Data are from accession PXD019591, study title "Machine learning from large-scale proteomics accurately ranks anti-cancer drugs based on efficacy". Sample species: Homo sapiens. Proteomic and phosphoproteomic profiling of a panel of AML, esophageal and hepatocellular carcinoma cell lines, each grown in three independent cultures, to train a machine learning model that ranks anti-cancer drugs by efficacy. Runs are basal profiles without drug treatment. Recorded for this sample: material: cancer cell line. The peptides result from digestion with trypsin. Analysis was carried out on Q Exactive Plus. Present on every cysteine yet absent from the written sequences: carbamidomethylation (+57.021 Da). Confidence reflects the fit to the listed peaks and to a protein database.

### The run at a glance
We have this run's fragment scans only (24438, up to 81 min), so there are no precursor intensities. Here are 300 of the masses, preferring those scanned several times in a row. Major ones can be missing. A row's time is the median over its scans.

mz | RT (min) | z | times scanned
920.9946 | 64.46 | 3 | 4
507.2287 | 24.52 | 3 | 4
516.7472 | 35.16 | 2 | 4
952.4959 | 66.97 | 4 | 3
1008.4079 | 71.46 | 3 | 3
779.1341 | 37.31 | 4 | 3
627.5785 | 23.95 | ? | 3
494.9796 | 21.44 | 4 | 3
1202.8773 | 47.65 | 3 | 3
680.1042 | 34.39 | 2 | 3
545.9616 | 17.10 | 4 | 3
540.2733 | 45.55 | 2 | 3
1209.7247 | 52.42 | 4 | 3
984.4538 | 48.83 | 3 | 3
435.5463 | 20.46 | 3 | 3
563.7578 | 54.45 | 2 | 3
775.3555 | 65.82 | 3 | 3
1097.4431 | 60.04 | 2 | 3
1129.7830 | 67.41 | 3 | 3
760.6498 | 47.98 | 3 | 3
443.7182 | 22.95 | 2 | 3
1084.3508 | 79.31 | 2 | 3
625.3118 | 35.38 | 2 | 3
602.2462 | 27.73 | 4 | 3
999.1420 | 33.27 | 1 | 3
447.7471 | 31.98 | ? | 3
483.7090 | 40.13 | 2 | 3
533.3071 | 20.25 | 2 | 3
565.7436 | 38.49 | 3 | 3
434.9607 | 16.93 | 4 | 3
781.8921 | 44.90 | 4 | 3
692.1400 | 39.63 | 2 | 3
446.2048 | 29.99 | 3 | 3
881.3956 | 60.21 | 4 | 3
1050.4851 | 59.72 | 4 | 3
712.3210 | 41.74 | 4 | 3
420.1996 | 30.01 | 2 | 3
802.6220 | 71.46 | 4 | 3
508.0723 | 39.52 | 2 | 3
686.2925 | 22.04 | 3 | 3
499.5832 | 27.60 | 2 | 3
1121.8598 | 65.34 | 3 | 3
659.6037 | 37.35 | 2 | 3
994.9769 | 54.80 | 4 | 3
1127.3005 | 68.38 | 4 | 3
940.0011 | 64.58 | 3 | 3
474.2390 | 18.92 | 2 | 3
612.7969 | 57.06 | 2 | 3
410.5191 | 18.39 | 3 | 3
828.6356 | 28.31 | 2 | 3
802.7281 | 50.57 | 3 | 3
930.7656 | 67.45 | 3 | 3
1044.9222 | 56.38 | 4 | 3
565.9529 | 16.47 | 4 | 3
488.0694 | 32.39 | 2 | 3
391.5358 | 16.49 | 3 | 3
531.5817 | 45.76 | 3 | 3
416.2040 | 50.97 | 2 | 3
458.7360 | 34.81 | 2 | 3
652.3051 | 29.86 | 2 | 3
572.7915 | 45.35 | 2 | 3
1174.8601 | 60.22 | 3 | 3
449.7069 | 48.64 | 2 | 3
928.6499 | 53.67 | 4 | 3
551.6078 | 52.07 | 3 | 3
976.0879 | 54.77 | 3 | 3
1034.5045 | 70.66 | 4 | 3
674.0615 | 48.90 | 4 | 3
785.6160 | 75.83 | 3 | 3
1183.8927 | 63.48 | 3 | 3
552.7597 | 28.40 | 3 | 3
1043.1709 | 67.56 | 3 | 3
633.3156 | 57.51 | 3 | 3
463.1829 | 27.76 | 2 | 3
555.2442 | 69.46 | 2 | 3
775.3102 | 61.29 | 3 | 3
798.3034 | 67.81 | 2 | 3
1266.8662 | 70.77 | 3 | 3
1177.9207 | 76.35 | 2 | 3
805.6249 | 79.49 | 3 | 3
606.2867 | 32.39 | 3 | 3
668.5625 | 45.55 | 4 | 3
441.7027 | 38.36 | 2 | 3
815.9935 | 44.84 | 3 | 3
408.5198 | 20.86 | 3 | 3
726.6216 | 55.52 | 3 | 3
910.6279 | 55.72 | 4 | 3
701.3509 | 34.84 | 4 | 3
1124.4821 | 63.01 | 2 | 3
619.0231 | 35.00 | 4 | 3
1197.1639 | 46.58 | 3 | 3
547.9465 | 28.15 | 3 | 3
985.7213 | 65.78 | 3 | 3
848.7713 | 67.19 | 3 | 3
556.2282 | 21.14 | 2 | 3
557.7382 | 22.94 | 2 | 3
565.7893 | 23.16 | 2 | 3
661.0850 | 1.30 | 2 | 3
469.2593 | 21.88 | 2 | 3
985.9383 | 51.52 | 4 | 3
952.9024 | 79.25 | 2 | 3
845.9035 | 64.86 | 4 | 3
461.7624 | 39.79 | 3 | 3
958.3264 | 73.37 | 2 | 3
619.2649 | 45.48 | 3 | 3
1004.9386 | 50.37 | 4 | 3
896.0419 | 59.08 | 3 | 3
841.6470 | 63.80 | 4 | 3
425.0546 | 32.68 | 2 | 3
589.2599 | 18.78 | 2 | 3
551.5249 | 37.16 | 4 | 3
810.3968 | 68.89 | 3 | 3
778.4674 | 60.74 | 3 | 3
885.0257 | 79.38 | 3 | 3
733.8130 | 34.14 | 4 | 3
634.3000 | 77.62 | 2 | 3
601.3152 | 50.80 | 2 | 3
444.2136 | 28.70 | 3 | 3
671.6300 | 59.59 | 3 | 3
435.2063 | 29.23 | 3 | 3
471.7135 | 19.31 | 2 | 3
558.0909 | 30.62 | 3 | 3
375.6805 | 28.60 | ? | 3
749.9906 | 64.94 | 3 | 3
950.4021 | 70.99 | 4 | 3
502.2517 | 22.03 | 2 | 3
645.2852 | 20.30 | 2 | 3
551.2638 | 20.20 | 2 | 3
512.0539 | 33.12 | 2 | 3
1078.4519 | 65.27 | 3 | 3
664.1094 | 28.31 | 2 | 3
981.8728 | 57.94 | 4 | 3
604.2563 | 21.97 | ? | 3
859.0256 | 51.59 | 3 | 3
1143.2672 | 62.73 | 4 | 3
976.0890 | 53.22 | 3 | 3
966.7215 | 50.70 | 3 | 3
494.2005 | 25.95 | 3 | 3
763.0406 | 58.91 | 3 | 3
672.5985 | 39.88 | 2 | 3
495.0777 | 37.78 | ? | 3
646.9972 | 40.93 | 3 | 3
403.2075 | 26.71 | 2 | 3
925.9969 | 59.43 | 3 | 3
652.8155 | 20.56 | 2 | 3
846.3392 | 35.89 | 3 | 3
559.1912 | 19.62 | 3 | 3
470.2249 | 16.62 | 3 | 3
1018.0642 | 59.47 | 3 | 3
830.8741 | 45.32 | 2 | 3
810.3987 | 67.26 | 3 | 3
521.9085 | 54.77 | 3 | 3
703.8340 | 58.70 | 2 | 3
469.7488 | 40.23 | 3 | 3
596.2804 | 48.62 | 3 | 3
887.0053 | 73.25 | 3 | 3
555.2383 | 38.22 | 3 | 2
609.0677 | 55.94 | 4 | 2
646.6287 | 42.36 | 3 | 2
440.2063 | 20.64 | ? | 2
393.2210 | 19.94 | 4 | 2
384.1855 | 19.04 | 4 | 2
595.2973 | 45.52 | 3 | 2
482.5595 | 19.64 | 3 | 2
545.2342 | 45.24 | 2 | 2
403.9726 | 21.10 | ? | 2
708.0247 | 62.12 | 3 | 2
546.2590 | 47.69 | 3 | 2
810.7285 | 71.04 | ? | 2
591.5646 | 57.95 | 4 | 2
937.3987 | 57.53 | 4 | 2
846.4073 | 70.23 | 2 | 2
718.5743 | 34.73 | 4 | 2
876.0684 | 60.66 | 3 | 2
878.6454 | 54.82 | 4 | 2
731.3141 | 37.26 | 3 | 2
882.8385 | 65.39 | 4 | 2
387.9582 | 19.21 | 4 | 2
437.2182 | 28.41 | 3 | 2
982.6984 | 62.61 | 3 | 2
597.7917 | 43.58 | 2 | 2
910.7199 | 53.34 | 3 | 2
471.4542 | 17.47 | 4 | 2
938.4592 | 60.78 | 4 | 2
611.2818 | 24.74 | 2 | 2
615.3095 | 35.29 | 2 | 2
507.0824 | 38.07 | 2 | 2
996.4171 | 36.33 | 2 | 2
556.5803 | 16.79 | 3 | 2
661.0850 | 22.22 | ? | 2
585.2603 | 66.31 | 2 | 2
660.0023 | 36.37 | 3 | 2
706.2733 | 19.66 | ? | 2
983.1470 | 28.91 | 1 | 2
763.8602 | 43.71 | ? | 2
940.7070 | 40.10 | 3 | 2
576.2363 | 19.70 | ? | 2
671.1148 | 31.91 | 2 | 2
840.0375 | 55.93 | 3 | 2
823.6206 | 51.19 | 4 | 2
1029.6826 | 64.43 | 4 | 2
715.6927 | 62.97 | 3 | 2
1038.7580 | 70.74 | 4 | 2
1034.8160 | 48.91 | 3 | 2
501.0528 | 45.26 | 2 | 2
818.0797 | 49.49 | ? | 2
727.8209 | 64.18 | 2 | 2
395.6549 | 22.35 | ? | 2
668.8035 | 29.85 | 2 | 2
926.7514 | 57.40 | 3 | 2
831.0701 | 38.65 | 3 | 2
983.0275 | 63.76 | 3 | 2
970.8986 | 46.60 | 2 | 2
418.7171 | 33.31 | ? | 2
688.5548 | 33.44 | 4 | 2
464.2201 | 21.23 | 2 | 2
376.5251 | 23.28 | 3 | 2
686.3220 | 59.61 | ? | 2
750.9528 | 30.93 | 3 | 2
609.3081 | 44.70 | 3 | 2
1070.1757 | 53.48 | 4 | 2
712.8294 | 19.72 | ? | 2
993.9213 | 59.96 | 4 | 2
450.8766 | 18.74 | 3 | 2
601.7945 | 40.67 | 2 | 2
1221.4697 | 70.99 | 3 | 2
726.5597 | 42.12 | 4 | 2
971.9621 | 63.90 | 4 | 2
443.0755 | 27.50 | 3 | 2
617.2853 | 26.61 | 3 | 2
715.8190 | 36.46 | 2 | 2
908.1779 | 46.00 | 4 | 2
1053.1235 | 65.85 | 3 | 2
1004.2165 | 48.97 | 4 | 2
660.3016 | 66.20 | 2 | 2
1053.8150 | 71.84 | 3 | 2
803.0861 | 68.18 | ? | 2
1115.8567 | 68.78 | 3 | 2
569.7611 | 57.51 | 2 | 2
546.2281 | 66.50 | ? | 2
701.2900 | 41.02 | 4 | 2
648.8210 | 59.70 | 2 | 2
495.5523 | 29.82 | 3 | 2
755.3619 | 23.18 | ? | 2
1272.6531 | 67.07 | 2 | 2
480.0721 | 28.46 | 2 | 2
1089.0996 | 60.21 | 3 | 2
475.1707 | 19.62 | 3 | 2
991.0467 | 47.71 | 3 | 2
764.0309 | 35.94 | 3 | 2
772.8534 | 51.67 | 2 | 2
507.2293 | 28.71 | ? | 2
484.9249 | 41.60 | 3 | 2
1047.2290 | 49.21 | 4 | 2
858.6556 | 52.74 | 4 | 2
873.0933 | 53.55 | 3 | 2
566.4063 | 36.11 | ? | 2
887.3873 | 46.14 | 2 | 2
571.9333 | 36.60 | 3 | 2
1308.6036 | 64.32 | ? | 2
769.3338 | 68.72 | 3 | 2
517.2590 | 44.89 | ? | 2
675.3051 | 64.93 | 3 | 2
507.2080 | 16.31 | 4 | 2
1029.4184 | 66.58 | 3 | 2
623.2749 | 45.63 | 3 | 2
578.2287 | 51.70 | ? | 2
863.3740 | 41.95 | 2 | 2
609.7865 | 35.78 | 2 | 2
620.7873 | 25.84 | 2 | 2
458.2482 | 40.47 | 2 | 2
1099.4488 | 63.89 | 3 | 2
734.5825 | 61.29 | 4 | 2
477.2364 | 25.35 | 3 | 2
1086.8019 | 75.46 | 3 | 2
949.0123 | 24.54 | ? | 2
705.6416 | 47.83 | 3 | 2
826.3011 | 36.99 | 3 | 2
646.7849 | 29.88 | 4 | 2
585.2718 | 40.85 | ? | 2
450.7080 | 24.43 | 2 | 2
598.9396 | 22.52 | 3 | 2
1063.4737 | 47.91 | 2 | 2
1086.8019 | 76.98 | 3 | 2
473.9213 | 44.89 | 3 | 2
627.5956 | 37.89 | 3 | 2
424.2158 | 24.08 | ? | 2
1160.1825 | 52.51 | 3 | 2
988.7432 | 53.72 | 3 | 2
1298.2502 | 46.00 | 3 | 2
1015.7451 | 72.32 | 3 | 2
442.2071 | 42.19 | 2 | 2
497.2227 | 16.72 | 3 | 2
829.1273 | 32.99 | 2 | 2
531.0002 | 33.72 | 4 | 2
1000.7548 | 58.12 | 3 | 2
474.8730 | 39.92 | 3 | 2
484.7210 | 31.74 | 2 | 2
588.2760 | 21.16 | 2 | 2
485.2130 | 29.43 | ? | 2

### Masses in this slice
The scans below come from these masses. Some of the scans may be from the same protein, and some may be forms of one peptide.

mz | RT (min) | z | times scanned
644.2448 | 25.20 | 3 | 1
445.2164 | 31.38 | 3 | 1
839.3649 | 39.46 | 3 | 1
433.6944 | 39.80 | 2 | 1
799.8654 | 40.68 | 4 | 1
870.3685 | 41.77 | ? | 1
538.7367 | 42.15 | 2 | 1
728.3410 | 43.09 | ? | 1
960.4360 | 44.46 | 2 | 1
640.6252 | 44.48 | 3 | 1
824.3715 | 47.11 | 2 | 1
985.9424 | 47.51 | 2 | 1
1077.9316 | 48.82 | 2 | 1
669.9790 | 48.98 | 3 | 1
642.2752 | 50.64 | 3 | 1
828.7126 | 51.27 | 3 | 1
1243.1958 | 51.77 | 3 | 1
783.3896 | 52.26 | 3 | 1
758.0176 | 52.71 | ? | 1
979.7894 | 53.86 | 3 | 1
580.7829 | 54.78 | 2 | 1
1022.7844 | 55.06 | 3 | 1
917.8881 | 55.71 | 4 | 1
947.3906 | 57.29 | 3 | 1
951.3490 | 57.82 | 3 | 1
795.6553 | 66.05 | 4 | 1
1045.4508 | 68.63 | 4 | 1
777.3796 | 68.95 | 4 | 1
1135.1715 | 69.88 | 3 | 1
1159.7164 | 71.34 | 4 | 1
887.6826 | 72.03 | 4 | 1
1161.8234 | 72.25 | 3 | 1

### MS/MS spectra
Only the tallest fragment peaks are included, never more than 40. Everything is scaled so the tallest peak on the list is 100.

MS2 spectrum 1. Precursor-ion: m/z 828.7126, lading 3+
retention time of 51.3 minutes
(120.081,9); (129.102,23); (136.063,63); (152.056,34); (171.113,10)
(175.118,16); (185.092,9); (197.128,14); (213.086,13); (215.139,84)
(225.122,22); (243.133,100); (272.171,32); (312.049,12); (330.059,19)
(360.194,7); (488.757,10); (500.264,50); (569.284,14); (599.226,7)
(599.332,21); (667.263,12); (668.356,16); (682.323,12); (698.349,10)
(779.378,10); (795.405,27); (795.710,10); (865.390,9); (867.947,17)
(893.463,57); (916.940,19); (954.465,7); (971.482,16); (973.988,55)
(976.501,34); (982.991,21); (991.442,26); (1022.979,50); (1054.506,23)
Fragment matches: 175.118 y1 | 185.092 PD-CO internal | 197.128 VP internal | 213.086 PD internal | 215.139 a2 | 225.122 b2-H2O | 243.133 b2 | 272.171 y2 | 500.264 y4 | 569.284 y5-H3PO4 | 667.263 y5 | 668.356 y6-H3PO4 | 865.390 y14++ | 893.463 y8-H3PO4 | 916.940 y16-H3PO4++ | 991.442 y8 | 1022.979 y18-H3PO4++
ID: ELVPDSNSTQLKT(ph)PQVS(ph)PMPR
How sure: 0.60
Also possible: ELVPDSNS(ph)TQLKTPQVS(ph)PMPR (0.25); ELVPDSNST(ph)QLKTPQVS(ph)PMPR (0.10)
These differ only in where the modification sits.
Protein: Zinc finger protein 521 (ZNF521, Q96K83)

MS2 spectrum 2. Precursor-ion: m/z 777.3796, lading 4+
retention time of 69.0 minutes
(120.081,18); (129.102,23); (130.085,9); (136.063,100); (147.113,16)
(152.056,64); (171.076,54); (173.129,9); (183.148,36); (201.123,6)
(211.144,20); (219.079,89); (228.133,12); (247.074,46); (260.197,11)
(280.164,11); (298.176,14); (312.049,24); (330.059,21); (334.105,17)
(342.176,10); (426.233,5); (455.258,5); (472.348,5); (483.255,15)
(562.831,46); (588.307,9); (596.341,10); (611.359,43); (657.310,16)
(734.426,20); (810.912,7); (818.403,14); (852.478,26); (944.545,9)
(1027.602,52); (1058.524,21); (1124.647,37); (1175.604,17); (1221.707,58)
Fragment matches: 129.102 y1-H2O | 130.085 y1-NH3 | 147.113 y1 | 173.129 LS-CO internal | 183.148 PL-CO internal | 201.123 LS internal | 211.144 PL internal | 219.079 a2 | 247.074 b2 | 260.197 y2 | 280.164 SPL-H2O internal | 298.176 SPL internal | 334.105 b3 | 472.348 y4 | 562.831 y10++ | 611.359 y11++ | 657.310 PLSETE internal | 852.478 y16-H3PO4++ | 944.545 y18-H3PO4++ | 1027.602 y9 | 1124.647 y10 | 1221.707 y11
ID: DMSPLSETEMALGKDVT(ph)PPPETEVVLIK
How sure: 0.85
Also possible: something unlisted (0.15)
Protein: Microtubule-associated protein 4 (MAP4, P27816)

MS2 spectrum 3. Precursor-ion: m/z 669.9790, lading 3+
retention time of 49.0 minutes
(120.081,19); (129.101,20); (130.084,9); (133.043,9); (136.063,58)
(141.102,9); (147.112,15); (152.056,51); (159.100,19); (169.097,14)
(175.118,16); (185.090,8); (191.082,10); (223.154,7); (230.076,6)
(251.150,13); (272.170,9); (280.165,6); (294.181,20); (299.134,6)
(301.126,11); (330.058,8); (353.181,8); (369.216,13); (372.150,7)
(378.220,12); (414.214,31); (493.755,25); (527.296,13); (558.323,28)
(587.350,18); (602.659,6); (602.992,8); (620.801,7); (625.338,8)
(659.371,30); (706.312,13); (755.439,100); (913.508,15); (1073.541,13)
Fragment matches: 133.043 immonium C(cam) | 175.118 y1 | 272.170 y2 | 294.181 y5++ | 369.216 y7-H2O++ | 372.150 b4-H2O | 378.220 y7++ | 587.350 y5 | 755.439 y7 | 913.508 y9 | 1073.541 y10
ID: SSSQPS(ph)PAICSAPATLTPR
How sure: 0.45
Also possible: S(ph)SSQPSPAICSAPATLTPR (0.20); SSS(ph)QPSPAICSAPATLTPR (0.15); SS(ph)SQPSPAICSAPATLTPR (0.10)
These differ only in where the modification sits.
Protein: Adrenocortical dysplasia protein homolog (ACD, Q96AP0)

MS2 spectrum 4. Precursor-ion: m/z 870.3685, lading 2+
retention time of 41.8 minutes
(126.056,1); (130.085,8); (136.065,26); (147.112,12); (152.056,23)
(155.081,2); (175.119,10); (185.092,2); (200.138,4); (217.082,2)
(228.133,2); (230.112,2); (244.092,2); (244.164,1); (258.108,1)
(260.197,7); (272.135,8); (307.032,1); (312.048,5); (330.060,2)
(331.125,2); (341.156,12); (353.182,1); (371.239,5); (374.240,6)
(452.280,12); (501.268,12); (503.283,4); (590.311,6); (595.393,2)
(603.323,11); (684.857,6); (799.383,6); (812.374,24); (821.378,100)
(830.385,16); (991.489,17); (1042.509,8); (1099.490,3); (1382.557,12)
Fragment matches: 130.085 y1-NH3 | 147.112 y1 | 200.138 NI-CO internal | 217.082 SE internal | 228.133 NI internal | 230.112 EQ-CO internal | 244.092 EN internal | 258.108 EQ internal | 260.197 y2 | 272.135 b2 | 331.125 SEN internal | 341.156 b3-H3PO4 | 374.240 y3 | 503.283 y4 | 590.311 y5 | 821.378 precursor-H3PO4++ | 1382.557 b12-H3PO4
ID: RDS(ph)GSFEQYSENIK
How sure: 0.70
Also possible: RDSGS(ph)FEQYSENIK (0.20)
These differ only in where the modification sits.
Protein: Abnormal spindle-like microcephaly-associated protein (ASPM, Q8IZT6)

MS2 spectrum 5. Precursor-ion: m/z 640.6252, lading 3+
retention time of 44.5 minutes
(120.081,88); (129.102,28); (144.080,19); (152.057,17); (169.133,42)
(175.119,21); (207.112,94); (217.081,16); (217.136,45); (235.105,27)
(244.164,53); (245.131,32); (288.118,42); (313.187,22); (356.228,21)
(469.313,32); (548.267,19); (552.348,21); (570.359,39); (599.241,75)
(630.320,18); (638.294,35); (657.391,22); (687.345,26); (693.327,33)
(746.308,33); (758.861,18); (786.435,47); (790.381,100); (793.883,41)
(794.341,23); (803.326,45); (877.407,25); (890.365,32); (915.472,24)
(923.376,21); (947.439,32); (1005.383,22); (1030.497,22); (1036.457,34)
Fragment matches: 120.081 immonium F | 129.102 y1-H2O | 207.112 FS-CO internal | 217.081 SE internal | 235.105 FS internal | 244.164 y2 | 313.187 y3-H3PO4 | 356.228 b4 | 469.313 b5 | 552.348 b6-H2O | 570.359 b6 | 599.241 y5 | 657.391 b7 | 746.308 y6 | 786.435 b8 | 790.381 y15-H3PO4++ | 803.326 y7 | 890.365 y8 | 915.472 b9 | 1005.383 y9 | 1030.497 b10 | 1036.457 y10-H3PO4
ID: KGGLLTSEEDSGFSTS(ph)PK
How sure: 0.95
Protein: Zinc finger protein 148 (ZNF148, Q9UQR1)

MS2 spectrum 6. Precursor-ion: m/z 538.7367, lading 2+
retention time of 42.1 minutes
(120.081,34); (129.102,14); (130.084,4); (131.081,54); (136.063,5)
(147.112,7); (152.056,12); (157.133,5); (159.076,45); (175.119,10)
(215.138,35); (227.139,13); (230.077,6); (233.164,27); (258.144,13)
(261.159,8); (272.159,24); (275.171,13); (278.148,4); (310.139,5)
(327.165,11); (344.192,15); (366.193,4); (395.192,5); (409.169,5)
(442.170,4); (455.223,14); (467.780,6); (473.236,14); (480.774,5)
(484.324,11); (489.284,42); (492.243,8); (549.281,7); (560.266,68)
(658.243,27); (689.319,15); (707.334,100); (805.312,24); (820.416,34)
Fragment matches: 120.081 immonium F | 129.102 y1-H2O | 130.084 y1-NH3 | 131.081 a2 | 147.112 y1 | 159.076 b2 | 233.164 LF-CO internal | 258.144 y2-NH3 | 261.159 LF internal | 272.159 b3 | 275.171 y2 | 344.192 y3-H3PO4 | 442.170 y3 | 473.236 y4-H3PO4 | 560.266 y5-H3PO4 | 658.243 y5 | 707.334 y6-H3PO4 | 805.312 y6 | 820.416 y7-H3PO4
ID: SALFSES(ph)QK
How sure: 0.98
Protein: Chromosome alignment-maintaining phosphoprotein 1 (CHAMP1, Q96JM3)

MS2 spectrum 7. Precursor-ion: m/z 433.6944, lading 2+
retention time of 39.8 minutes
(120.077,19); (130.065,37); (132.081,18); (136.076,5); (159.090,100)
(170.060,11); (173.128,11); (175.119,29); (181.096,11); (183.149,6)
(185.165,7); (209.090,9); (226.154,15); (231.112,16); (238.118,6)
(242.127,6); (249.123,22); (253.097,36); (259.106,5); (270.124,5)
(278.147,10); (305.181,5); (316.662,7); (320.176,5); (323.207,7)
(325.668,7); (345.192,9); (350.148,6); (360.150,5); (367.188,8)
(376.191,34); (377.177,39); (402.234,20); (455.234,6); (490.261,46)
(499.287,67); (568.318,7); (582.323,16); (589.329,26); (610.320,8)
Fragment matches: 159.090 immonium W | 270.124 b2-H3PO4 | 305.181 y3 | 323.207 PPK internal | 402.234 y4 | 499.287 y5 | 582.323 y6-H3PO4
ID: WT(ph)PPKGT
How sure: 0.99
Protein: Histone acetyltransferase KAT7 (KAT7, O95251)

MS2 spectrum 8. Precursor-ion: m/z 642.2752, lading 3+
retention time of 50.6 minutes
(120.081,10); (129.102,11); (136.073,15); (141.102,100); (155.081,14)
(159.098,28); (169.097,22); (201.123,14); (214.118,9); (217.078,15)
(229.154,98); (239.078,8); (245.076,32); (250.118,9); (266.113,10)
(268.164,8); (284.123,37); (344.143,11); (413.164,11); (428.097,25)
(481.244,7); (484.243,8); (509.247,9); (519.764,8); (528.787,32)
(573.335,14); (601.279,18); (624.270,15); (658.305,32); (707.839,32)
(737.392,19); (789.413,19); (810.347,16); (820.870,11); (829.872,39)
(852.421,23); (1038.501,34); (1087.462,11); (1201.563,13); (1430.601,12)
Fragment matches: 136.073 immonium Y | 169.097 b2-H3PO4 | 214.118 VN internal | 229.154 y2 | 239.078 a2 | 245.076 DE internal | 284.123 b3-H3PO4 | 344.143 VDE internal | 413.164 b4-H3PO4 | 481.244 y4 | 509.247 KQDH internal | 601.279 y9++ | 658.305 y10++ | 707.839 y11++ | 737.392 y6 | 820.870 y13-H2O++ | 829.872 y13++ | 852.421 y7 | 1038.501 y8 | 1201.563 y9
ID: S(ph)VDEVNYWDKQDHPI
How sure: 0.99
Protein: 2-oxoisovalerate dehydrogenase subunit alpha, mitochondrial (BCKDHA, P12694)

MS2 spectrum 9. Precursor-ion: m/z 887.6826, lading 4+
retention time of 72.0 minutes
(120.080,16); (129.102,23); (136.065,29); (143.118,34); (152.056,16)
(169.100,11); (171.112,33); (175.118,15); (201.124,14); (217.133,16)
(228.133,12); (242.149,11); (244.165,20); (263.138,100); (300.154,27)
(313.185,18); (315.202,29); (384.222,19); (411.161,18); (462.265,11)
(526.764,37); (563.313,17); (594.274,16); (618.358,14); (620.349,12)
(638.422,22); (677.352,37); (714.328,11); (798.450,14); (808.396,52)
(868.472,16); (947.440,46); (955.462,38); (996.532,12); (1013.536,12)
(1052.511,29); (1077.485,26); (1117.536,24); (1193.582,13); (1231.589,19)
Fragment matches: 129.102 y1-H2O | 143.118 a2 | 171.112 b2 | 244.165 y2 | 300.154 b3 | 313.185 y3-H3PO4 | 384.222 y4-H3PO4 | 411.161 y3 | 714.328 b7 | 868.472 y8-H3PO4 | 955.462 b9 | 996.532 y9-H3PO4 | 1077.485 y9-NH3 | 1193.582 y10
ID: AVELGDELQIDAIDDQKCDILVQEELLAS(ph)PK
How sure: 0.90
Protein: Chromosome alignment-maintaining phosphoprotein 1 (CHAMP1, Q96JM3)

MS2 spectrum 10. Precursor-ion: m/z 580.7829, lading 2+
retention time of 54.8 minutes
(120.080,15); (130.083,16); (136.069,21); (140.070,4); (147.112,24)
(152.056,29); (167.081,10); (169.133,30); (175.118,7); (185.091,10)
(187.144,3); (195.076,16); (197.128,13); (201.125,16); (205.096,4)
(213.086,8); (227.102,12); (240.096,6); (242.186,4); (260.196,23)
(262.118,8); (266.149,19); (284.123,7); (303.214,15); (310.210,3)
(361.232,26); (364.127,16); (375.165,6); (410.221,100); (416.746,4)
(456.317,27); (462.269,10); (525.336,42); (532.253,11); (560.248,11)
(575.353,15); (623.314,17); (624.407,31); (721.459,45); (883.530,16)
Fragment matches: 147.112 y1 | 169.133 PV-CO internal | 185.091 a2 | 195.076 b2-H2O | 197.128 PV internal | 213.086 b2 | 227.102 EP internal | 242.186 y2-H2O | 260.196 y2 | 310.210 PVL internal | 361.232 y7-H3PO4++ | 364.127 PVS(ph) internal | 410.221 y7++ | 456.317 y4 | 525.336 y5-H3PO4 | 560.248 PVS(ph)PV internal | 623.314 y5 | 624.407 y6-H3PO4 | 721.459 y7-H3PO4
ID: (pyro)-QTEPVS(ph)PVLK
How sure: 0.99
Protein: ZZ-type zinc finger-containing protein 3 (ZZZ3, Q8IYH5)

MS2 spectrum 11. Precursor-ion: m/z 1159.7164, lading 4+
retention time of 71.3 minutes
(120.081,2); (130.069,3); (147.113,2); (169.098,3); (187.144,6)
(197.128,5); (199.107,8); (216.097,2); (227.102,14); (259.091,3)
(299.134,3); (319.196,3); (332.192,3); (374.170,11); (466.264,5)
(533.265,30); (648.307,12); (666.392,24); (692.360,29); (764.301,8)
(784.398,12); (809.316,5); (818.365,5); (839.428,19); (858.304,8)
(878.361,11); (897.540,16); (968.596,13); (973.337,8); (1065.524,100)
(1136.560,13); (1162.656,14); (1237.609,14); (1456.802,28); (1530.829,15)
Fragment matches: 120.081 immonium F | 147.113 y1 | 169.098 AP internal | 199.107 PT internal | 216.097 SQ internal | 227.102 PE internal | 259.091 EE internal | 319.196 y3 | 374.170 PEF internal | 466.264 y4 | 533.265 y9++ | 648.307 PPTHSQ internal | 692.360 y6 | 839.428 y7 | 878.361 b8 | 973.337 b17++ | 1065.524 y9 | 1136.560 y10 | 1237.609 y11
ID: DDPPTHSQPDS(ph)DDEAEEIQWS(ph)DDENTATLTAPEFPEFATK
How sure: 0.40
Also possible: DDPPTHSQPDS(ph)DDEAEEIQWSDDENT(ph)ATLTAPEFPEFATK (0.20); DDPPTHSQPDS(ph)DDEAEEIQWSDDENTAT(ph)LTAPEFPEFATK (0.10); DDPPTHSQPDSDDEAEEIQWS(ph)DDENT(ph)ATLTAPEFPEFATK (0.05); something unlisted (0.25)
These differ only in where the modification sits.
Protein: Translation initiation factor eIF2 assembly protein (CDC123, O75794), if the peptide is right

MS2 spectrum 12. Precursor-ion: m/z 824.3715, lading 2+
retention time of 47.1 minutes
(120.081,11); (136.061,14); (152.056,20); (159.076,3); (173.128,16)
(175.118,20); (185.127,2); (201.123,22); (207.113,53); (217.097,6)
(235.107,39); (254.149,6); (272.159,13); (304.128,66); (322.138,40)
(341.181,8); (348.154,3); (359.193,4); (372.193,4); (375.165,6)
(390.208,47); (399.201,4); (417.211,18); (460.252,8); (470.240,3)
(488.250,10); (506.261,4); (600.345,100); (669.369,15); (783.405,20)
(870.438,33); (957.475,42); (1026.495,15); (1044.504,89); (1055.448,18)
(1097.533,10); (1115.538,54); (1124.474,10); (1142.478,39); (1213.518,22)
Fragment matches: 120.081 immonium F | 159.076 AS internal | 173.128 SL-CO internal | 175.118 y1 | 185.127 LA internal | 201.123 SL internal | 207.113 a2 | 217.097 b2-H2O | 235.107 b2 | 254.149 SLA-H2O internal | 272.159 SLA internal | 304.128 b3-H2O | 322.138 b3 | 359.193 SLAS internal | 372.193 y3-H2O | 390.208 y3 | 417.211 b4-H2O | 488.250 b5-H2O | 506.261 b5 | 600.345 y5 | 669.369 y6-H3PO4 | 783.405 y7-H3PO4 | 870.438 y8-H3PO4 | 957.475 y9-H3PO4 | 1044.504 y10-H3PO4 | 1055.448 y9 | 1115.538 y11-H3PO4 | 1124.474 y10-H2O | 1142.478 y10 | 1213.518 y11
ID: SFSLASSSNS(ph)PISQR
How sure: 0.99
Protein: Oxysterol-binding protein-related protein 11 (OSBPL11, Q9BXB4)

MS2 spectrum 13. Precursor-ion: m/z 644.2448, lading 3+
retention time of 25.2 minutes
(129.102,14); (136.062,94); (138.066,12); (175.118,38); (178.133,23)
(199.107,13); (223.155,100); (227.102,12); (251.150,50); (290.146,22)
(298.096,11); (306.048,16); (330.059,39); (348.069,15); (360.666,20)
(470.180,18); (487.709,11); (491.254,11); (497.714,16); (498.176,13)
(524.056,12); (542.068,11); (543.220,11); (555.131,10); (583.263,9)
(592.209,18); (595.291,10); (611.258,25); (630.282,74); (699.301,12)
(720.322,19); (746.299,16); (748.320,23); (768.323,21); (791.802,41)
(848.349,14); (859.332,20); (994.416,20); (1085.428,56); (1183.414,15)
Fragment matches: 175.118 y1 | 199.107 PE-CO internal | 223.155 a2 | 227.102 PE internal | 251.150 b2 | 290.146 y2 | 298.096 CH internal | 487.709 b8++ | 498.176 AECH internal | 543.220 y9-H3PO4++ | 583.263 a5 | 592.209 y9++ | 611.258 b5 | 630.282 y5 | 699.301 y6-H3PO4 | 720.322 a6 | 748.320 b6 | 791.802 y13-H3PO4++ | 848.349 y14-H3PO4++ | 859.332 y7-H3PO4 | 1085.428 y9-H3PO4 | 1183.414 y9
ID: HIAECHPECS(ph)PNEDR
How sure: 0.99
Protein: Zinc finger protein 521 (ZNF521, Q96K83)

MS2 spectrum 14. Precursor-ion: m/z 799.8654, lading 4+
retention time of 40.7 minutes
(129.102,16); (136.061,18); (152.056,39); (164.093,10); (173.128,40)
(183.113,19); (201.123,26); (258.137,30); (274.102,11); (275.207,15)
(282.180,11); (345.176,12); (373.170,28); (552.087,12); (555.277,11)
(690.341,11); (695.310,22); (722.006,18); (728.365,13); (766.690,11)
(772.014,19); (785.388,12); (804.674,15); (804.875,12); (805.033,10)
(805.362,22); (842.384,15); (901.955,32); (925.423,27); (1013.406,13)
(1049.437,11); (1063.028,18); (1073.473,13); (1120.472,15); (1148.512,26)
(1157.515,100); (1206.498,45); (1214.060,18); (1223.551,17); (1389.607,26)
Fragment matches: 129.102 y1-H2O | 173.128 a2 | 183.113 b2-H2O | 201.123 b2 | 274.102 DTG internal | 275.207 y2 | 282.180 b3-H2O | 373.170 VDTG internal | 555.277 b6-H2O | 690.341 y6 | 695.310 y13++ | 804.674 y22+++ | 805.362 y7 | 1049.437 y9 | 1073.473 y20-H3PO4++ | 1120.472 y10 | 1157.515 y22-H3PO4++ | 1206.498 y22++ | 1214.060 y23-H3PO4++ | 1389.607 y13
ID: VTVDTGVIPASEEKAET(ph)PTAAEDDNEGDKK
How sure: 0.60
Also possible: VTVDTGVIPAS(ph)EEKAETPTAAEDDNEGDKK (0.30)
These differ only in where the modification sits.
Protein: Eukaryotic translation initiation factor 5B (EIF5B, O60841)

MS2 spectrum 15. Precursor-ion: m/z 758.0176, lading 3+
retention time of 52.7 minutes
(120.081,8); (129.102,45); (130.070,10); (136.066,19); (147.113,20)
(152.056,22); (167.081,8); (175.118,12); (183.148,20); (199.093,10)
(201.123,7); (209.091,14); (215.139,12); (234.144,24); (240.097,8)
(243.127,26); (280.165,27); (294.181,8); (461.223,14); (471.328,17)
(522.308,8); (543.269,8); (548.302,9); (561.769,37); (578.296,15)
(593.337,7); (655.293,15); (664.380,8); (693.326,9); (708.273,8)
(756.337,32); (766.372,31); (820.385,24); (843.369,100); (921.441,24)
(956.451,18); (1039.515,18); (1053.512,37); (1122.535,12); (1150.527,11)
Fragment matches: 129.102 y1-H2O | 147.113 y1 | 201.123 LS internal | 209.091 b2-NH3 | 215.139 TI internal | 234.144 y2 | 561.769 y10-H3PO4++ | 578.296 b5-H2O | 655.293 y5 | 693.326 b6-NH3 | 756.337 y6 | 820.385 b7-H2O | 843.369 y7 | 921.441 b8-H2O | 956.451 y8 | 1053.512 y9 | 1122.535 y10-H3PO4
ID: QPLEQNQTIS(ph)PLSTYEESK
How sure: 0.85
Also possible: something unlisted (0.15)
Protein: Zinc finger protein 148 (ZNF148, Q9UQR1)

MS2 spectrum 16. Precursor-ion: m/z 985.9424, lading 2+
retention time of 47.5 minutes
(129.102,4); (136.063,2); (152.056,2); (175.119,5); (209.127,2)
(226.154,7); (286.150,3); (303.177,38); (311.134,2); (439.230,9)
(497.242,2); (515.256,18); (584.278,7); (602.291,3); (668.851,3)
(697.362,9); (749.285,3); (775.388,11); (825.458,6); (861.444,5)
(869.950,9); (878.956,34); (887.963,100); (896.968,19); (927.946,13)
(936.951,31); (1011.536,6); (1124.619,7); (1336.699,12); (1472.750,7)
Fragment matches: 175.119 y1 | 209.127 b2-NH3 | 226.154 b2 | 286.150 y2-NH3 | 303.177 y2 | 439.230 b5-H3PO4 | 497.242 y4-H2O | 515.256 y4 | 584.278 y5-H3PO4 | 668.851 y11-H3PO4++ | 697.362 y6-H3PO4 | 749.285 b7 | 825.458 y7-H3PO4 | 936.951 precursor-H3PO4++ | 1011.536 y8-H3PO4 | 1124.619 y9-H3PO4 | 1336.699 y11-H3PO4
ID: KPSGS(ph)PDLWKLS(ph)PDQR
How sure: 0.80
Also possible: KPS(ph)GSPDLWKLS(ph)PDQR (0.20)
These differ only in where the modification sits.
Protein: Chromosome alignment-maintaining phosphoprotein 1 (CHAMP1, Q96JM3)

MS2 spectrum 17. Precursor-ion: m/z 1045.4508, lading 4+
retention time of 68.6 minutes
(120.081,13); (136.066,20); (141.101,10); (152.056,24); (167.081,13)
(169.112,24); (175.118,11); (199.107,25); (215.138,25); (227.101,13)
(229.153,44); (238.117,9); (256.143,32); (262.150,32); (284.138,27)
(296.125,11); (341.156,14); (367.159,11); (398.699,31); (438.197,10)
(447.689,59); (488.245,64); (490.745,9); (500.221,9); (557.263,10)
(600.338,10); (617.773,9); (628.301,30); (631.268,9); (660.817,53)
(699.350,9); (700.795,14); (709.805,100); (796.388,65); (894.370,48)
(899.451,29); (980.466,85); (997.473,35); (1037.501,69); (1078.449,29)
Fragment matches: 120.081 immonium F | 175.118 y1 | 199.107 PE-CO internal | 215.138 TL internal | 227.101 PE internal | 256.143 PW-CO internal | 262.150 y2 | 284.138 PW internal | 398.699 y8-H3PO4++ | 447.689 y8++ | 488.245 y4 | 490.745 y10-H3PO4++ | 500.221 b4 | 557.263 y5-H3PO4 | 628.301 y6-H3PO4 | 660.817 y13-H3PO4++ | 700.795 y13-H2O++ | 709.805 y13++ | 796.388 y8-H3PO4 | 894.370 y8 | 997.473 b9 | 1037.501 y11-H3PO4 | 1078.449 y10
ID: QSHFPETLGPPSASS(ph)PESPVLAAS(ph)PEPWGPSPAAS(ph)PESR
How sure: 0.20
Also possible: QSHFPETLGPPSASS(ph)PES(ph)PVLAASPEPWGPSPAAS(ph)PESR (0.20); QSHFPETLGPPSASSPES(ph)PVLAAS(ph)PEPWGPSPAAS(ph)PESR (0.15); QSHFPETLGPPSAS(ph)SPESPVLAAS(ph)PEPWGPSPAAS(ph)PESR (0.05); something unlisted (0.40)
These differ only in where the modification sits.
Protein: Chromosome alignment-maintaining phosphoprotein 1 (CHAMP1, Q96JM3), if the peptide is right

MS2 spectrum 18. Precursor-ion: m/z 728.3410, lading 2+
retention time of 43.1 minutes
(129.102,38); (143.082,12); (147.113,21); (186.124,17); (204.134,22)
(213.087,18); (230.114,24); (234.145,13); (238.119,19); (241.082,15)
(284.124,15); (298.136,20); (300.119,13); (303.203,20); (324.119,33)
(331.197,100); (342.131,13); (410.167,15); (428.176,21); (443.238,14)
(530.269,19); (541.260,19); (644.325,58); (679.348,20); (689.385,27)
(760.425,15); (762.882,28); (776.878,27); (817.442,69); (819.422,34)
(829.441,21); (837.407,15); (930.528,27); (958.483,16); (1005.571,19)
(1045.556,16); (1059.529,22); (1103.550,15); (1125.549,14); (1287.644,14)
Fragment matches: 129.102 y1-H2O | 143.082 b2 | 147.113 y1 | 186.124 y2-H2O | 204.134 y2 | 230.114 b3 | 303.203 y3 | 428.176 b5-H3PO4 | 541.260 b6-H3PO4 | 679.348 precursor-H3PO4++ | 689.385 y7 | 760.425 y8 | 817.442 y9 | 930.528 y10 | 1045.556 y11
ID: AAST(ph)DLGAGETVVGK
How sure: 0.65
Also possible: AAS(ph)TDLGAGETVVGK (0.30)
These differ only in where the modification sits.
Protein: R3H domain-containing protein 1 (R3HDM1, Q15032)

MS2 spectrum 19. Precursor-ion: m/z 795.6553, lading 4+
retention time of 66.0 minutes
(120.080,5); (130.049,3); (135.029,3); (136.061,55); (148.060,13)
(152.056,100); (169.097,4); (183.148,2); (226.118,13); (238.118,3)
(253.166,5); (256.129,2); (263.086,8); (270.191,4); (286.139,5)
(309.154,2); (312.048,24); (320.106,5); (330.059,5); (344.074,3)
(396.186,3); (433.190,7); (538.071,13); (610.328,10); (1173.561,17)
Fragment matches: 130.049 y1-H2O | 148.060 y1 | 238.118 PAS-H2O internal | 253.166 b2-NH3 | 256.129 PAS internal | 263.086 y2 | 270.191 b2 | 286.139 LGD internal | 320.106 y3 | 433.190 y4 | 610.328 b6-H3PO4 | 1173.561 b11
ID: IRPSSS(ph)PPTVAPASASLPQPILSNQGILGDE
How sure: 0.35
Also possible: IRPS(ph)SSPPTVAPASASLPQPILSNQGILGDE (0.10); IRPSS(ph)SPPTVAPASASLPQPILSNQGILGDE (0.10); something unlisted (0.45)
These differ only in where the modification sits.
Protein: Isoform 4 of Nischarin (NISCH, Q9Y2I1-4), if the peptide is right

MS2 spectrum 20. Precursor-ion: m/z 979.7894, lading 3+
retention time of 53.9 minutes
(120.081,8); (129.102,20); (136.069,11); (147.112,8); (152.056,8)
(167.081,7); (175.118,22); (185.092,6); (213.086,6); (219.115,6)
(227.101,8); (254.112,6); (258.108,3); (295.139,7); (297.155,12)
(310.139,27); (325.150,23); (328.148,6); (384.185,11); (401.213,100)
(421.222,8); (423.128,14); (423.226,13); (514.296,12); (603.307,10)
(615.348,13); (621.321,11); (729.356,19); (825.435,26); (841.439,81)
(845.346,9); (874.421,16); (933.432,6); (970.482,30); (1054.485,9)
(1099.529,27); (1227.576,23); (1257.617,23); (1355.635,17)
Fragment matches: 175.118 y1 | 185.092 PD-CO internal | 213.086 PD internal | 227.101 EP internal | 254.112 b3-H3PO4 | 258.108 QE internal | 310.139 PPD internal | 325.150 b4-H3PO4 | 328.148 PET internal | 384.185 y3-NH3 | 401.213 y3 | 421.222 y7++ | 423.128 b4 | 423.226 PPDL internal | 514.296 y4 | 615.348 y5 | 621.321 PPDLPT internal | 841.439 y7 | 845.346 b8 | 970.482 y8 | 1099.529 y9 | 1227.576 y10 | 1257.617 b14-H3PO4 | 1355.635 y11
ID: SS(ph)PAPPDLPTPGSAAGVQQEEPETIPER
How sure: 0.80
Also possible: S(ph)SPAPPDLPTPGSAAGVQQEEPETIPER (0.10)
These differ only in where the modification sits.
Protein: Zinc finger and SCAN domain-containing protein 18 (ZSCAN18, Q8TBC5)

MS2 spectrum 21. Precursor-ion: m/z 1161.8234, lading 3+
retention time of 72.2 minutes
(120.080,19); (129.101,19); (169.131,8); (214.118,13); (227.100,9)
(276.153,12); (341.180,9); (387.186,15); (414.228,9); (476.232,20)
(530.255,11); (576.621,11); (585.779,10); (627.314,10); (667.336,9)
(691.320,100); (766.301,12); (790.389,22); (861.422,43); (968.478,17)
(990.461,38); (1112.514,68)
Fragment matches: 129.101 y1-H2O | 214.118 b2 | 227.100 EP internal | 276.153 y2 | 387.186 y3-H2O | 414.228 b4 | 476.232 y4 | 691.320 y7 | 790.389 y8 | 861.422 y9 | 990.461 y10
ID: NVLSS(ph)LAVYAEDS(ph)EPESDGEAGIEAVGSAAEEK
How sure: 0.15
Also possible: NVLSS(ph)LAVYAEDSEPES(ph)DGEAGIEAVGSAAEEK (0.15); NVLSSLAVYAEDS(ph)EPES(ph)DGEAGIEAVGSAAEEK (0.15); NVLS(ph)SLAVYAEDS(ph)EPESDGEAGIEAVGSAAEEK (0.10); something unlisted (0.45)
These differ only in where the modification sits.
Protein: SAP30-binding protein (SAP30BP, Q9UHR5), if the peptide is right

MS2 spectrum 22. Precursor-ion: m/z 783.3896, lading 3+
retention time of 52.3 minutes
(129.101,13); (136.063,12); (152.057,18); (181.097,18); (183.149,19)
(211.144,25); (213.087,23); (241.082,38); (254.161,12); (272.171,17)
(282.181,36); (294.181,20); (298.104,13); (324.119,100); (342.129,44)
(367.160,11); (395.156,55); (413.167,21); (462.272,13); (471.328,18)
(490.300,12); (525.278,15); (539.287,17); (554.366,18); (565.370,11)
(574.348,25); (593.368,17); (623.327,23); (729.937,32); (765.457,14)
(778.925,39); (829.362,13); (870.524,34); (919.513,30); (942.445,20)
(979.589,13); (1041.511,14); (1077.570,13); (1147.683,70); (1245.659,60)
Fragment matches: 129.101 y1-H2O | 183.149 PL-CO internal | 211.144 PL internal | 241.082 b2-H3PO4 | 282.181 APL internal | 342.129 b3-H3PO4 | 413.167 b4-H3PO4 | 471.328 y4 | 490.300 y9-H3PO4++ | 539.287 y9++ | 554.366 y5-H3PO4 | 574.348 y11-H3PO4++ | 593.368 PLAPTI internal | 623.327 y11++ | 729.937 y14-H3PO4++ | 765.457 y15-H3PO4++ | 778.925 y14++ | 870.524 y17-H3PO4++ | 919.513 y17++ | 979.589 y9-H3PO4 | 1077.570 y9 | 1147.683 y11-H3PO4 | 1245.659 y11
ID: (ac)-S(ph)ETAPLAPTIPAPAEKT(ph)PVKK
How sure: 0.65
Also possible: (ac)-SET(ph)APLAPTIPAPAEKT(ph)PVKK (0.20)
These differ only in where the modification sits.
Protein: Histone H1.3 (H1-3, P16402)

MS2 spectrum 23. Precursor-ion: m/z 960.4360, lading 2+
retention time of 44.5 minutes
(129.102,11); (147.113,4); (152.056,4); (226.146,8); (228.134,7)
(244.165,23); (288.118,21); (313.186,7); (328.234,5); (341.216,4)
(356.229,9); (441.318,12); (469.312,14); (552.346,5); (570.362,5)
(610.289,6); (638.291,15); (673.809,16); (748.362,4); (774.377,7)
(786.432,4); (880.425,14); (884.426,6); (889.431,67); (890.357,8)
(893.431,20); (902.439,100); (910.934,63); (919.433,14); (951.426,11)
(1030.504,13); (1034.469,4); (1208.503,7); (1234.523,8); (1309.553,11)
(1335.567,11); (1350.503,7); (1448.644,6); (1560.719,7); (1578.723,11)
Same neutral mass as scan 5, at another charge and at about the same time. Shared peaks include that scan's b4, b5, b6, b8, b10, y2 and y8.
Fragment matches: 129.102 y1-H2O | 147.113 y1 | 228.134 GGL internal | 244.165 y2 | 313.186 y3-H3PO4 | 328.234 a4 | 341.216 GGLL internal | 356.229 b4 | 441.318 a5 | 469.312 b5 | 552.346 b6-H2O | 570.362 b6 | 786.432 b8 | 890.357 y8 | 951.426 precursor-H2O++ | 1030.504 b10 | 1350.503 y12 | 1578.723 b16-H3PO4
ID: KGGLLTSEEDSGFSTS(ph)PK
How sure: 0.75
Also possible: KGGLLTSEEDSGFS(ph)TSPK (0.05); something unlisted (0.20)
These differ only in where the modification sits.
Protein: Zinc finger protein 148 (ZNF148, Q9UQR1), if the peptide is right

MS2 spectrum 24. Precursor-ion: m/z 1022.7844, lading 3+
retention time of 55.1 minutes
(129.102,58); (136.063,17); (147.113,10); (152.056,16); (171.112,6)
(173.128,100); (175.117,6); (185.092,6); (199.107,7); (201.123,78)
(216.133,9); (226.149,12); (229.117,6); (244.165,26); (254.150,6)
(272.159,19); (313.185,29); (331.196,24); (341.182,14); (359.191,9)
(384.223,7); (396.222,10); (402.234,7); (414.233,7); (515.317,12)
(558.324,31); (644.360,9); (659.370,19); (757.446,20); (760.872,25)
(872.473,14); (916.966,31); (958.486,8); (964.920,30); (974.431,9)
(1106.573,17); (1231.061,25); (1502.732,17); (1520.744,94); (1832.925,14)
Fragment matches: 129.102 y1-H2O | 147.113 y1 | 171.112 PT-CO internal | 173.128 a2 | 185.092 PS internal | 199.107 PT internal | 201.123 b2 | 216.133 SK internal | 229.117 DL internal | 244.165 y2 | 254.150 b3-H2O | 272.159 b3 | 313.185 y3-H2O | 331.196 y3 | 341.182 b4-H2O | 359.191 b4 | 384.223 y4-H2O | 402.234 y4 | 414.233 SKPT internal | 515.317 y5 | 644.360 y6 | 757.446 y7 | 760.872 y14++ | 872.473 y8 | 916.966 y17++ | 958.486 y18-H3PO4++ | 1106.573 y10 | 1502.732 y14-H2O | 1520.744 y14 | 1832.925 y17
ID: SLASMNSDCST(ph)PSKPTSESFDLELASPK
How sure: 0.80
Also possible: SLASMNS(ph)DCSTPSKPTSESFDLELASPK (0.10); SLASMNSDCS(ph)TPSKPTSESFDLELASPK (0.05)
These differ only in where the modification sits.
Protein: Dedicator of cytokinesis protein 2 (DOCK2, Q92608)

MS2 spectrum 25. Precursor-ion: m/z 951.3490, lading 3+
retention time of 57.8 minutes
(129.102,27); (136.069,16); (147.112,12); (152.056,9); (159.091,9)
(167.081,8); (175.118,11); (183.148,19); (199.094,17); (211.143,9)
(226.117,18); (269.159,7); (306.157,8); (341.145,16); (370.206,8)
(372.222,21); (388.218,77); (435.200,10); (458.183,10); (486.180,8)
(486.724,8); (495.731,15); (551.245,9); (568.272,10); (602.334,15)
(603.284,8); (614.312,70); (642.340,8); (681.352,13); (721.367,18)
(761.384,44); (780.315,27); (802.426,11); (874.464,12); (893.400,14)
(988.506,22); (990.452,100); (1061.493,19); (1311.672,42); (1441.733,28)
Fragment matches: 159.091 immonium W | 175.118 y1 | 306.157 y2 | 435.200 y3 | 486.180 b4-H2O | 486.724 y8-H2O++ | 495.731 y8++ | 780.315 y6 | 893.400 y7 | 990.452 y8 | 1061.493 y9
ID: EMGWQEDSENDET(ph)CAPLTEDEMR
How sure: 0.45
Also possible: EMGWQEDS(ph)ENDETCAPLTEDEMR (0.40)
These differ only in where the modification sits.
Protein: Vasculin (GPBP1, Q86WP2)

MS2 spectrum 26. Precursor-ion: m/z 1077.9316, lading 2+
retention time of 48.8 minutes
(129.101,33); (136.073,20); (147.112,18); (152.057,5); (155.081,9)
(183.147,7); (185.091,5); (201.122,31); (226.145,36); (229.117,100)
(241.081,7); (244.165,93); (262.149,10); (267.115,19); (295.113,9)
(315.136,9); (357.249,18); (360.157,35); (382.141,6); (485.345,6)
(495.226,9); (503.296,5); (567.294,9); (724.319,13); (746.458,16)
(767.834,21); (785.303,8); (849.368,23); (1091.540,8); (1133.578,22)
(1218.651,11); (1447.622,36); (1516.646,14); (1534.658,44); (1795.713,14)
Fragment matches: 129.101 y1-H2O | 136.073 immonium Y | 147.112 y1 | 201.122 a2 | 229.117 b2 | 244.165 y2 | 267.115 MY-CO internal | 295.113 MY internal | 357.249 y3 | 360.157 b3 | 382.141 MYS internal | 485.345 y4 | 503.296 FNKL internal | 724.319 y13-H3PO4++ | 746.458 y6 | 767.834 y14-H3PO4++ | 849.368 y15-H3PO4++ | 1091.540 y9 | 1447.622 y13-H3PO4 | 1534.658 y14-H3PO4 | 1795.713 y15
ID: VEMYSGS(ph)DDDDDFNKLPK
How sure: 0.98
Protein: Eukaryotic translation initiation factor 5B (EIF5B, O60841)

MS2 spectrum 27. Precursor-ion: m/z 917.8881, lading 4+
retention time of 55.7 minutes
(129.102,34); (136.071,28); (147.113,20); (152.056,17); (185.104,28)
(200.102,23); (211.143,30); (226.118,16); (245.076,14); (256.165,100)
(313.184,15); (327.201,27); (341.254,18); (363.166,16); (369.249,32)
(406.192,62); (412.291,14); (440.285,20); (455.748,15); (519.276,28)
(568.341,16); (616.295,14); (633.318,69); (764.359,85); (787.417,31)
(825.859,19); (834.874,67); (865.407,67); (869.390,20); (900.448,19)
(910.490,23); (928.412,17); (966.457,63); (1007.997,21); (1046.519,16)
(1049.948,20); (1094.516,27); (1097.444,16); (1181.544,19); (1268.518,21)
Fragment matches: 129.102 y1-H2O | 147.113 y1 | 200.102 AQ internal | 245.076 DE internal | 256.165 b3 | 313.184 LAQ internal | 341.254 a4 | 363.166 AQY internal | 369.249 b4 | 406.192 y4 | 412.291 a5 | 440.285 b5 | 519.276 y5 | 568.341 b6 | 616.295 y6-NH3 | 633.318 y6 | 764.359 y7 | 825.859 y16-H2O++ | 834.874 y16++ | 865.407 y8 | 900.448 b9-NH3 | 966.457 y9 | 1094.516 y11 | 1181.544 y12
ID: AALLAQYADVT(ph)DEEDEADEKDDSGATTMNIGSDK
How sure: 0.80
Also possible: AALLAQY(ph)ADVTDEEDEADEKDDSGATTMNIGSDK (0.05); something unlisted (0.15)
These differ only in where the modification sits.
Protein: Coiled-coil domain-containing protein 43 (CCDC43, Q96MW1)

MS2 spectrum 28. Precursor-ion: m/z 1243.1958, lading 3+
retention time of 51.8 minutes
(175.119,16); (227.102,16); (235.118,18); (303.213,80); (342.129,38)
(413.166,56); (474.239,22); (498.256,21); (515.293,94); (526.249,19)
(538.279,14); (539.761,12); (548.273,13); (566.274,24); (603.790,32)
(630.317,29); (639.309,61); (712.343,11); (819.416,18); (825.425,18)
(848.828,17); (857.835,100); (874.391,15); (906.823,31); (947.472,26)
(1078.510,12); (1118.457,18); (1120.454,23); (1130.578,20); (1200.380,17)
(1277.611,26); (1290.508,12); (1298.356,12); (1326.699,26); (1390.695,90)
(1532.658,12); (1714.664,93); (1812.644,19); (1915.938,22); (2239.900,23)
Fragment matches: 175.119 y1 | 227.102 PE internal | 235.118 PH internal | 303.213 y2 | 342.129 PED internal | 413.166 PEDA internal | 474.239 b9++ | 515.293 y4 | 526.249 PEDAI internal | 538.279 a5 | 539.761 b10++ | 566.274 b5 | 603.790 b11++ | 630.317 y5 | 639.309 b12++ | 819.416 b8 | 857.835 y15-H3PO4++ | 874.391 y7 | 906.823 y15++ | 947.472 b9 | 1078.510 b10 | 1118.457 y9 | 1120.454 y20-H3PO4++ | 1277.611 b12 | 1290.508 y11 | 1326.699 b13-CH4SO | 1390.695 b13 | 1532.658 y28-H3PO4++ | 1714.664 y15-H3PO4 | 1812.644 y15 | 1915.938 b18 | 2239.900 y20-H3PO4
ID: M(ox)LPHAPGVQMQAIPEDAIPEES(ph)GDEDEDDPDKR
How sure: 0.90
Protein: Histone deacetylase 1 (HDAC1, Q13547)

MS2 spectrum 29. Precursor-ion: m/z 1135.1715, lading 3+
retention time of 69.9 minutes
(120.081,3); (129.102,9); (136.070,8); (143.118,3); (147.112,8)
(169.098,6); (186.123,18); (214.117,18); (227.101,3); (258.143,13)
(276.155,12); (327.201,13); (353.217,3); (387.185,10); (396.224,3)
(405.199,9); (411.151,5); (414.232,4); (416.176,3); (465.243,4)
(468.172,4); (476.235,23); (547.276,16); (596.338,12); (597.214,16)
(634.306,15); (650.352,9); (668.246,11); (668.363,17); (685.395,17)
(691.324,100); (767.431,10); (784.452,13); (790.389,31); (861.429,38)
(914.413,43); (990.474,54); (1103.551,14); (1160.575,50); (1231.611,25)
Fragment matches: 129.102 y1-H2O | 147.112 y1 | 186.123 a2 | 214.117 b2 | 227.101 EP internal | 258.143 y2-H2O | 276.155 y2 | 327.201 b3 | 387.185 y3-H2O | 396.224 b4-H2O | 405.199 y3 | 414.232 b4 | 476.235 y4 | 547.276 y5 | 596.338 b6-H2O | 634.306 y6 | 668.363 b7-NH3 | 685.395 b7 | 691.324 y7 | 767.431 b8-NH3 | 784.452 b8 | 790.389 y8 | 861.429 y9 | 914.413 y19-H3PO4++ | 990.474 y10 | 1103.551 y11 | 1160.575 y12 | 1231.611 y13
ID: NVLSSLAVYAEDSEPES(ph)DGEAGIEAVGSAAEEK
How sure: 0.95
Protein: SAP30-binding protein (SAP30BP, Q9UHR5)

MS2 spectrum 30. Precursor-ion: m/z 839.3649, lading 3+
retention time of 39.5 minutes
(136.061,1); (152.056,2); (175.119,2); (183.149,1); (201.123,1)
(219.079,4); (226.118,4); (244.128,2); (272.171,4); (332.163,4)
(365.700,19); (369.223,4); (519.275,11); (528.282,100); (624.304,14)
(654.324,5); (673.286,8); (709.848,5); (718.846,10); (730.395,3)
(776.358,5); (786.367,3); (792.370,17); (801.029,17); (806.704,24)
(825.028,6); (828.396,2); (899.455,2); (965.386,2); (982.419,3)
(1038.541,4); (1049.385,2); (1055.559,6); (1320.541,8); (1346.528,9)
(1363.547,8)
Fragment matches: nothing assigned
ID: none found

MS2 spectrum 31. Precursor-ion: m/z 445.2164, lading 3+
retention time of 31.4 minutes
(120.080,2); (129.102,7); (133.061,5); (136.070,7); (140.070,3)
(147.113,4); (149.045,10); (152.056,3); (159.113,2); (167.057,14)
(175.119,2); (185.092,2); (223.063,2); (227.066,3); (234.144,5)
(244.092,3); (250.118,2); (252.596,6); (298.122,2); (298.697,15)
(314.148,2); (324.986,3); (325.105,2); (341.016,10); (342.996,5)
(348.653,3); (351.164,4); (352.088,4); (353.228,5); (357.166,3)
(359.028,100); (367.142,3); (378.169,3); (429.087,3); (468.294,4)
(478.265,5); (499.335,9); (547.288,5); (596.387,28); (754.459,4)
Fragment matches: 129.102 y1-H2O | 147.113 y1 | 185.092 b2 | 298.697 y5++ | 351.164 b4-H3PO4 | 352.088 b3 | 353.228 PVR internal | 499.335 y4 | 596.387 y5 | 754.459 y7
ID: PSS(ph)PMSAPVRPK
How sure: 0.95
Protein: 5'-AMP-activated protein kinase subunit gamma-2 (PRKAG2, Q9UGJ0)

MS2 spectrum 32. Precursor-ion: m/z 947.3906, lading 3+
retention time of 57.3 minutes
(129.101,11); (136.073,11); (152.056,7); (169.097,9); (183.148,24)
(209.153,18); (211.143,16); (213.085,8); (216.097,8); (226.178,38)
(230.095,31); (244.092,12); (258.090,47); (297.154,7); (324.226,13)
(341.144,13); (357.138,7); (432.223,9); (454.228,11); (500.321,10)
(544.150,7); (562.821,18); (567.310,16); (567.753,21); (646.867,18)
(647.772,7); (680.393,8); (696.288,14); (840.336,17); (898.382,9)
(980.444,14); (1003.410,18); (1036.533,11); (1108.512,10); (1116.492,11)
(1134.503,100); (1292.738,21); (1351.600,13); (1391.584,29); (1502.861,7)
Fragment matches: 136.073 immonium Y | 183.148 PI-CO internal | 211.143 PI internal | 216.097 a2 | 230.095 PC-CO internal | 244.092 b2 | 258.090 PC internal | 324.226 PII internal | 341.144 b3 | 357.138 PGSD internal | 432.223 y3 | 454.228 b4 | 567.310 b5 | 567.753 y11++ | 647.772 y12++ | 680.393 b6 | 696.288 y13++ | 1116.492 y11-H2O | 1134.503 y11 | 1351.600 b12-H3PO4 | 1391.584 y13
ID: NEPIIIS(ph)DDDEQPCPGSDTSSAHYI
How sure: 0.90
Protein: E3 ubiquitin-protein ligase SHPRH (SHPRH, Q149N8)

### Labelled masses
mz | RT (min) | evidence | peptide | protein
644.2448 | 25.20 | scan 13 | HIAECHPECS(ph)PNEDR | ZNF521
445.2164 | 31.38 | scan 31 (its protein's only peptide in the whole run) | PSS(ph)PMSAPVRPK | PRKAG2 (rests on one peptide)
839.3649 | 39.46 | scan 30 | unlabelled | -
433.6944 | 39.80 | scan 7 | WT(ph)PPKGT | KAT7
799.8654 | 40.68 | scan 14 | VTVDTGVIPASEEKAET(ph)PTAAEDDNEGDKK (site uncertain) | EIF5B
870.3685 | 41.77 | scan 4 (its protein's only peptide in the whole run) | RDS(ph)GSFEQYSENIK (site uncertain) | ASPM (rests on one peptide)
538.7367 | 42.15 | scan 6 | SALFSES(ph)QK | CHAMP1
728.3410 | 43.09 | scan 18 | AAST(ph)DLGAGETVVGK (site uncertain) | R3HDM1
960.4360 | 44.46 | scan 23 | KGGLLTSEEDSGFSTS(ph)PK (uncertain) | ZNF148, if the peptide is right
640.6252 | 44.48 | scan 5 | KGGLLTSEEDSGFSTS(ph)PK | ZNF148
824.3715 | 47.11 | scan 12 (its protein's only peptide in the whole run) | SFSLASSSNS(ph)PISQR | OSBPL11 (rests on one peptide)
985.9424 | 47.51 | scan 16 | KPSGS(ph)PDLWKLS(ph)PDQR (site uncertain) | CHAMP1
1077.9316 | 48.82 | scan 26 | VEMYSGS(ph)DDDDDFNKLPK | EIF5B
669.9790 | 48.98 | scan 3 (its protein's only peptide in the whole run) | SSSQPS(ph)PAICSAPATLTPR (site uncertain) | ACD (rests on one peptide)
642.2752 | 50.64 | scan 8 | S(ph)VDEVNYWDKQDHPI | BCKDHA
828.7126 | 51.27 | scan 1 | ELVPDSNSTQLKT(ph)PQVS(ph)PMPR (site uncertain) | ZNF521
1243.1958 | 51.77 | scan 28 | M(ox)LPHAPGVQMQAIPEDAIPEES(ph)GDEDEDDPDKR | HDAC1
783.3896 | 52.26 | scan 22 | (ac)-S(ph)ETAPLAPTIPAPAEKT(ph)PVKK (site uncertain) | H1-3
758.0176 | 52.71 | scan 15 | QPLEQNQTIS(ph)PLSTYEESK | ZNF148
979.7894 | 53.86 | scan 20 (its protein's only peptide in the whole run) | SS(ph)PAPPDLPTPGSAAGVQQEEPETIPER (site uncertain) | ZSCAN18 (rests on one peptide)
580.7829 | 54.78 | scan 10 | (pyro)-QTEPVS(ph)PVLK | ZZZ3
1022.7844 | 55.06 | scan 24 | SLASMNSDCST(ph)PSKPTSESFDLELASPK (site uncertain) | DOCK2
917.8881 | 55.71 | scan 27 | AALLAQYADVT(ph)DEEDEADEKDDSGATTMNIGSDK (site uncertain) | CCDC43
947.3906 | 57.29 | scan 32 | NEPIIIS(ph)DDDEQPCPGSDTSSAHYI | SHPRH
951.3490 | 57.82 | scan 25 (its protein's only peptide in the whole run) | EMGWQEDSENDET(ph)CAPLTEDEMR (site uncertain) | GPBP1 (rests on one peptide)
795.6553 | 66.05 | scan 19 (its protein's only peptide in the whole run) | IRPSSS(ph)PPTVAPASASLPQPILSNQGILGDE (only a guess) | NISCH, if the peptide is right (rests on one peptide)
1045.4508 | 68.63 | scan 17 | QSHFPETLGPPSASS(ph)PESPVLAAS(ph)PEPWGPSPAAS(ph)PESR (only a guess) | CHAMP1, if the peptide is right
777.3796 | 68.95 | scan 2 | DMSPLSETEMALGKDVT(ph)PPPETEVVLIK | MAP4
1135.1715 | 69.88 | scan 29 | NVLSSLAVYAEDSEPES(ph)DGEAGIEAVGSAAEEK | SAP30BP
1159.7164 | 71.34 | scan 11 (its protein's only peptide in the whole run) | DDPPTHSQPDS(ph)DDEAEEIQWS(ph)DDENTATLTAPEFPEFATK (only a guess) | CDC123, if the peptide is right (rests on one peptide)
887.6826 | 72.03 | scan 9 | AVELGDELQIDAIDDQKCDILVQEELLAS(ph)PK | CHAMP1
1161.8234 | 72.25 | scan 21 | NVLSS(ph)LAVYAEDS(ph)EPESDGEAGIEAVGSAAEEK (only a guess) | SAP30BP, if the peptide is right

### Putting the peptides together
- Scans 1 and 13: 2 peptides of Zinc finger protein 521 (ZNF521, Q96K83). These scans cover residues 264-278 and 1163-1183 of its 1311 residues.
- Scans 5 and 15: 2 peptides of Zinc finger protein 148 (ZNF148, Q9UQR1). These scans cover residues 291-308 and 403-421 of its 794 residues. Scan 23 may belong here too.
- Scans 6, 9 and 16: 3 peptides of Chromosome alignment-maintaining phosphoprotein 1 (CHAMP1, Q96JM3). These scans cover residues 441-456 and 566-605 of its 812 residues. Scan 17 may belong here too.
- Scans 14 and 26: 2 peptides of Eukaryotic translation initiation factor 5B (EIF5B, O60841). These scans cover residues 131-148 and 285-314 of its 1220 residues.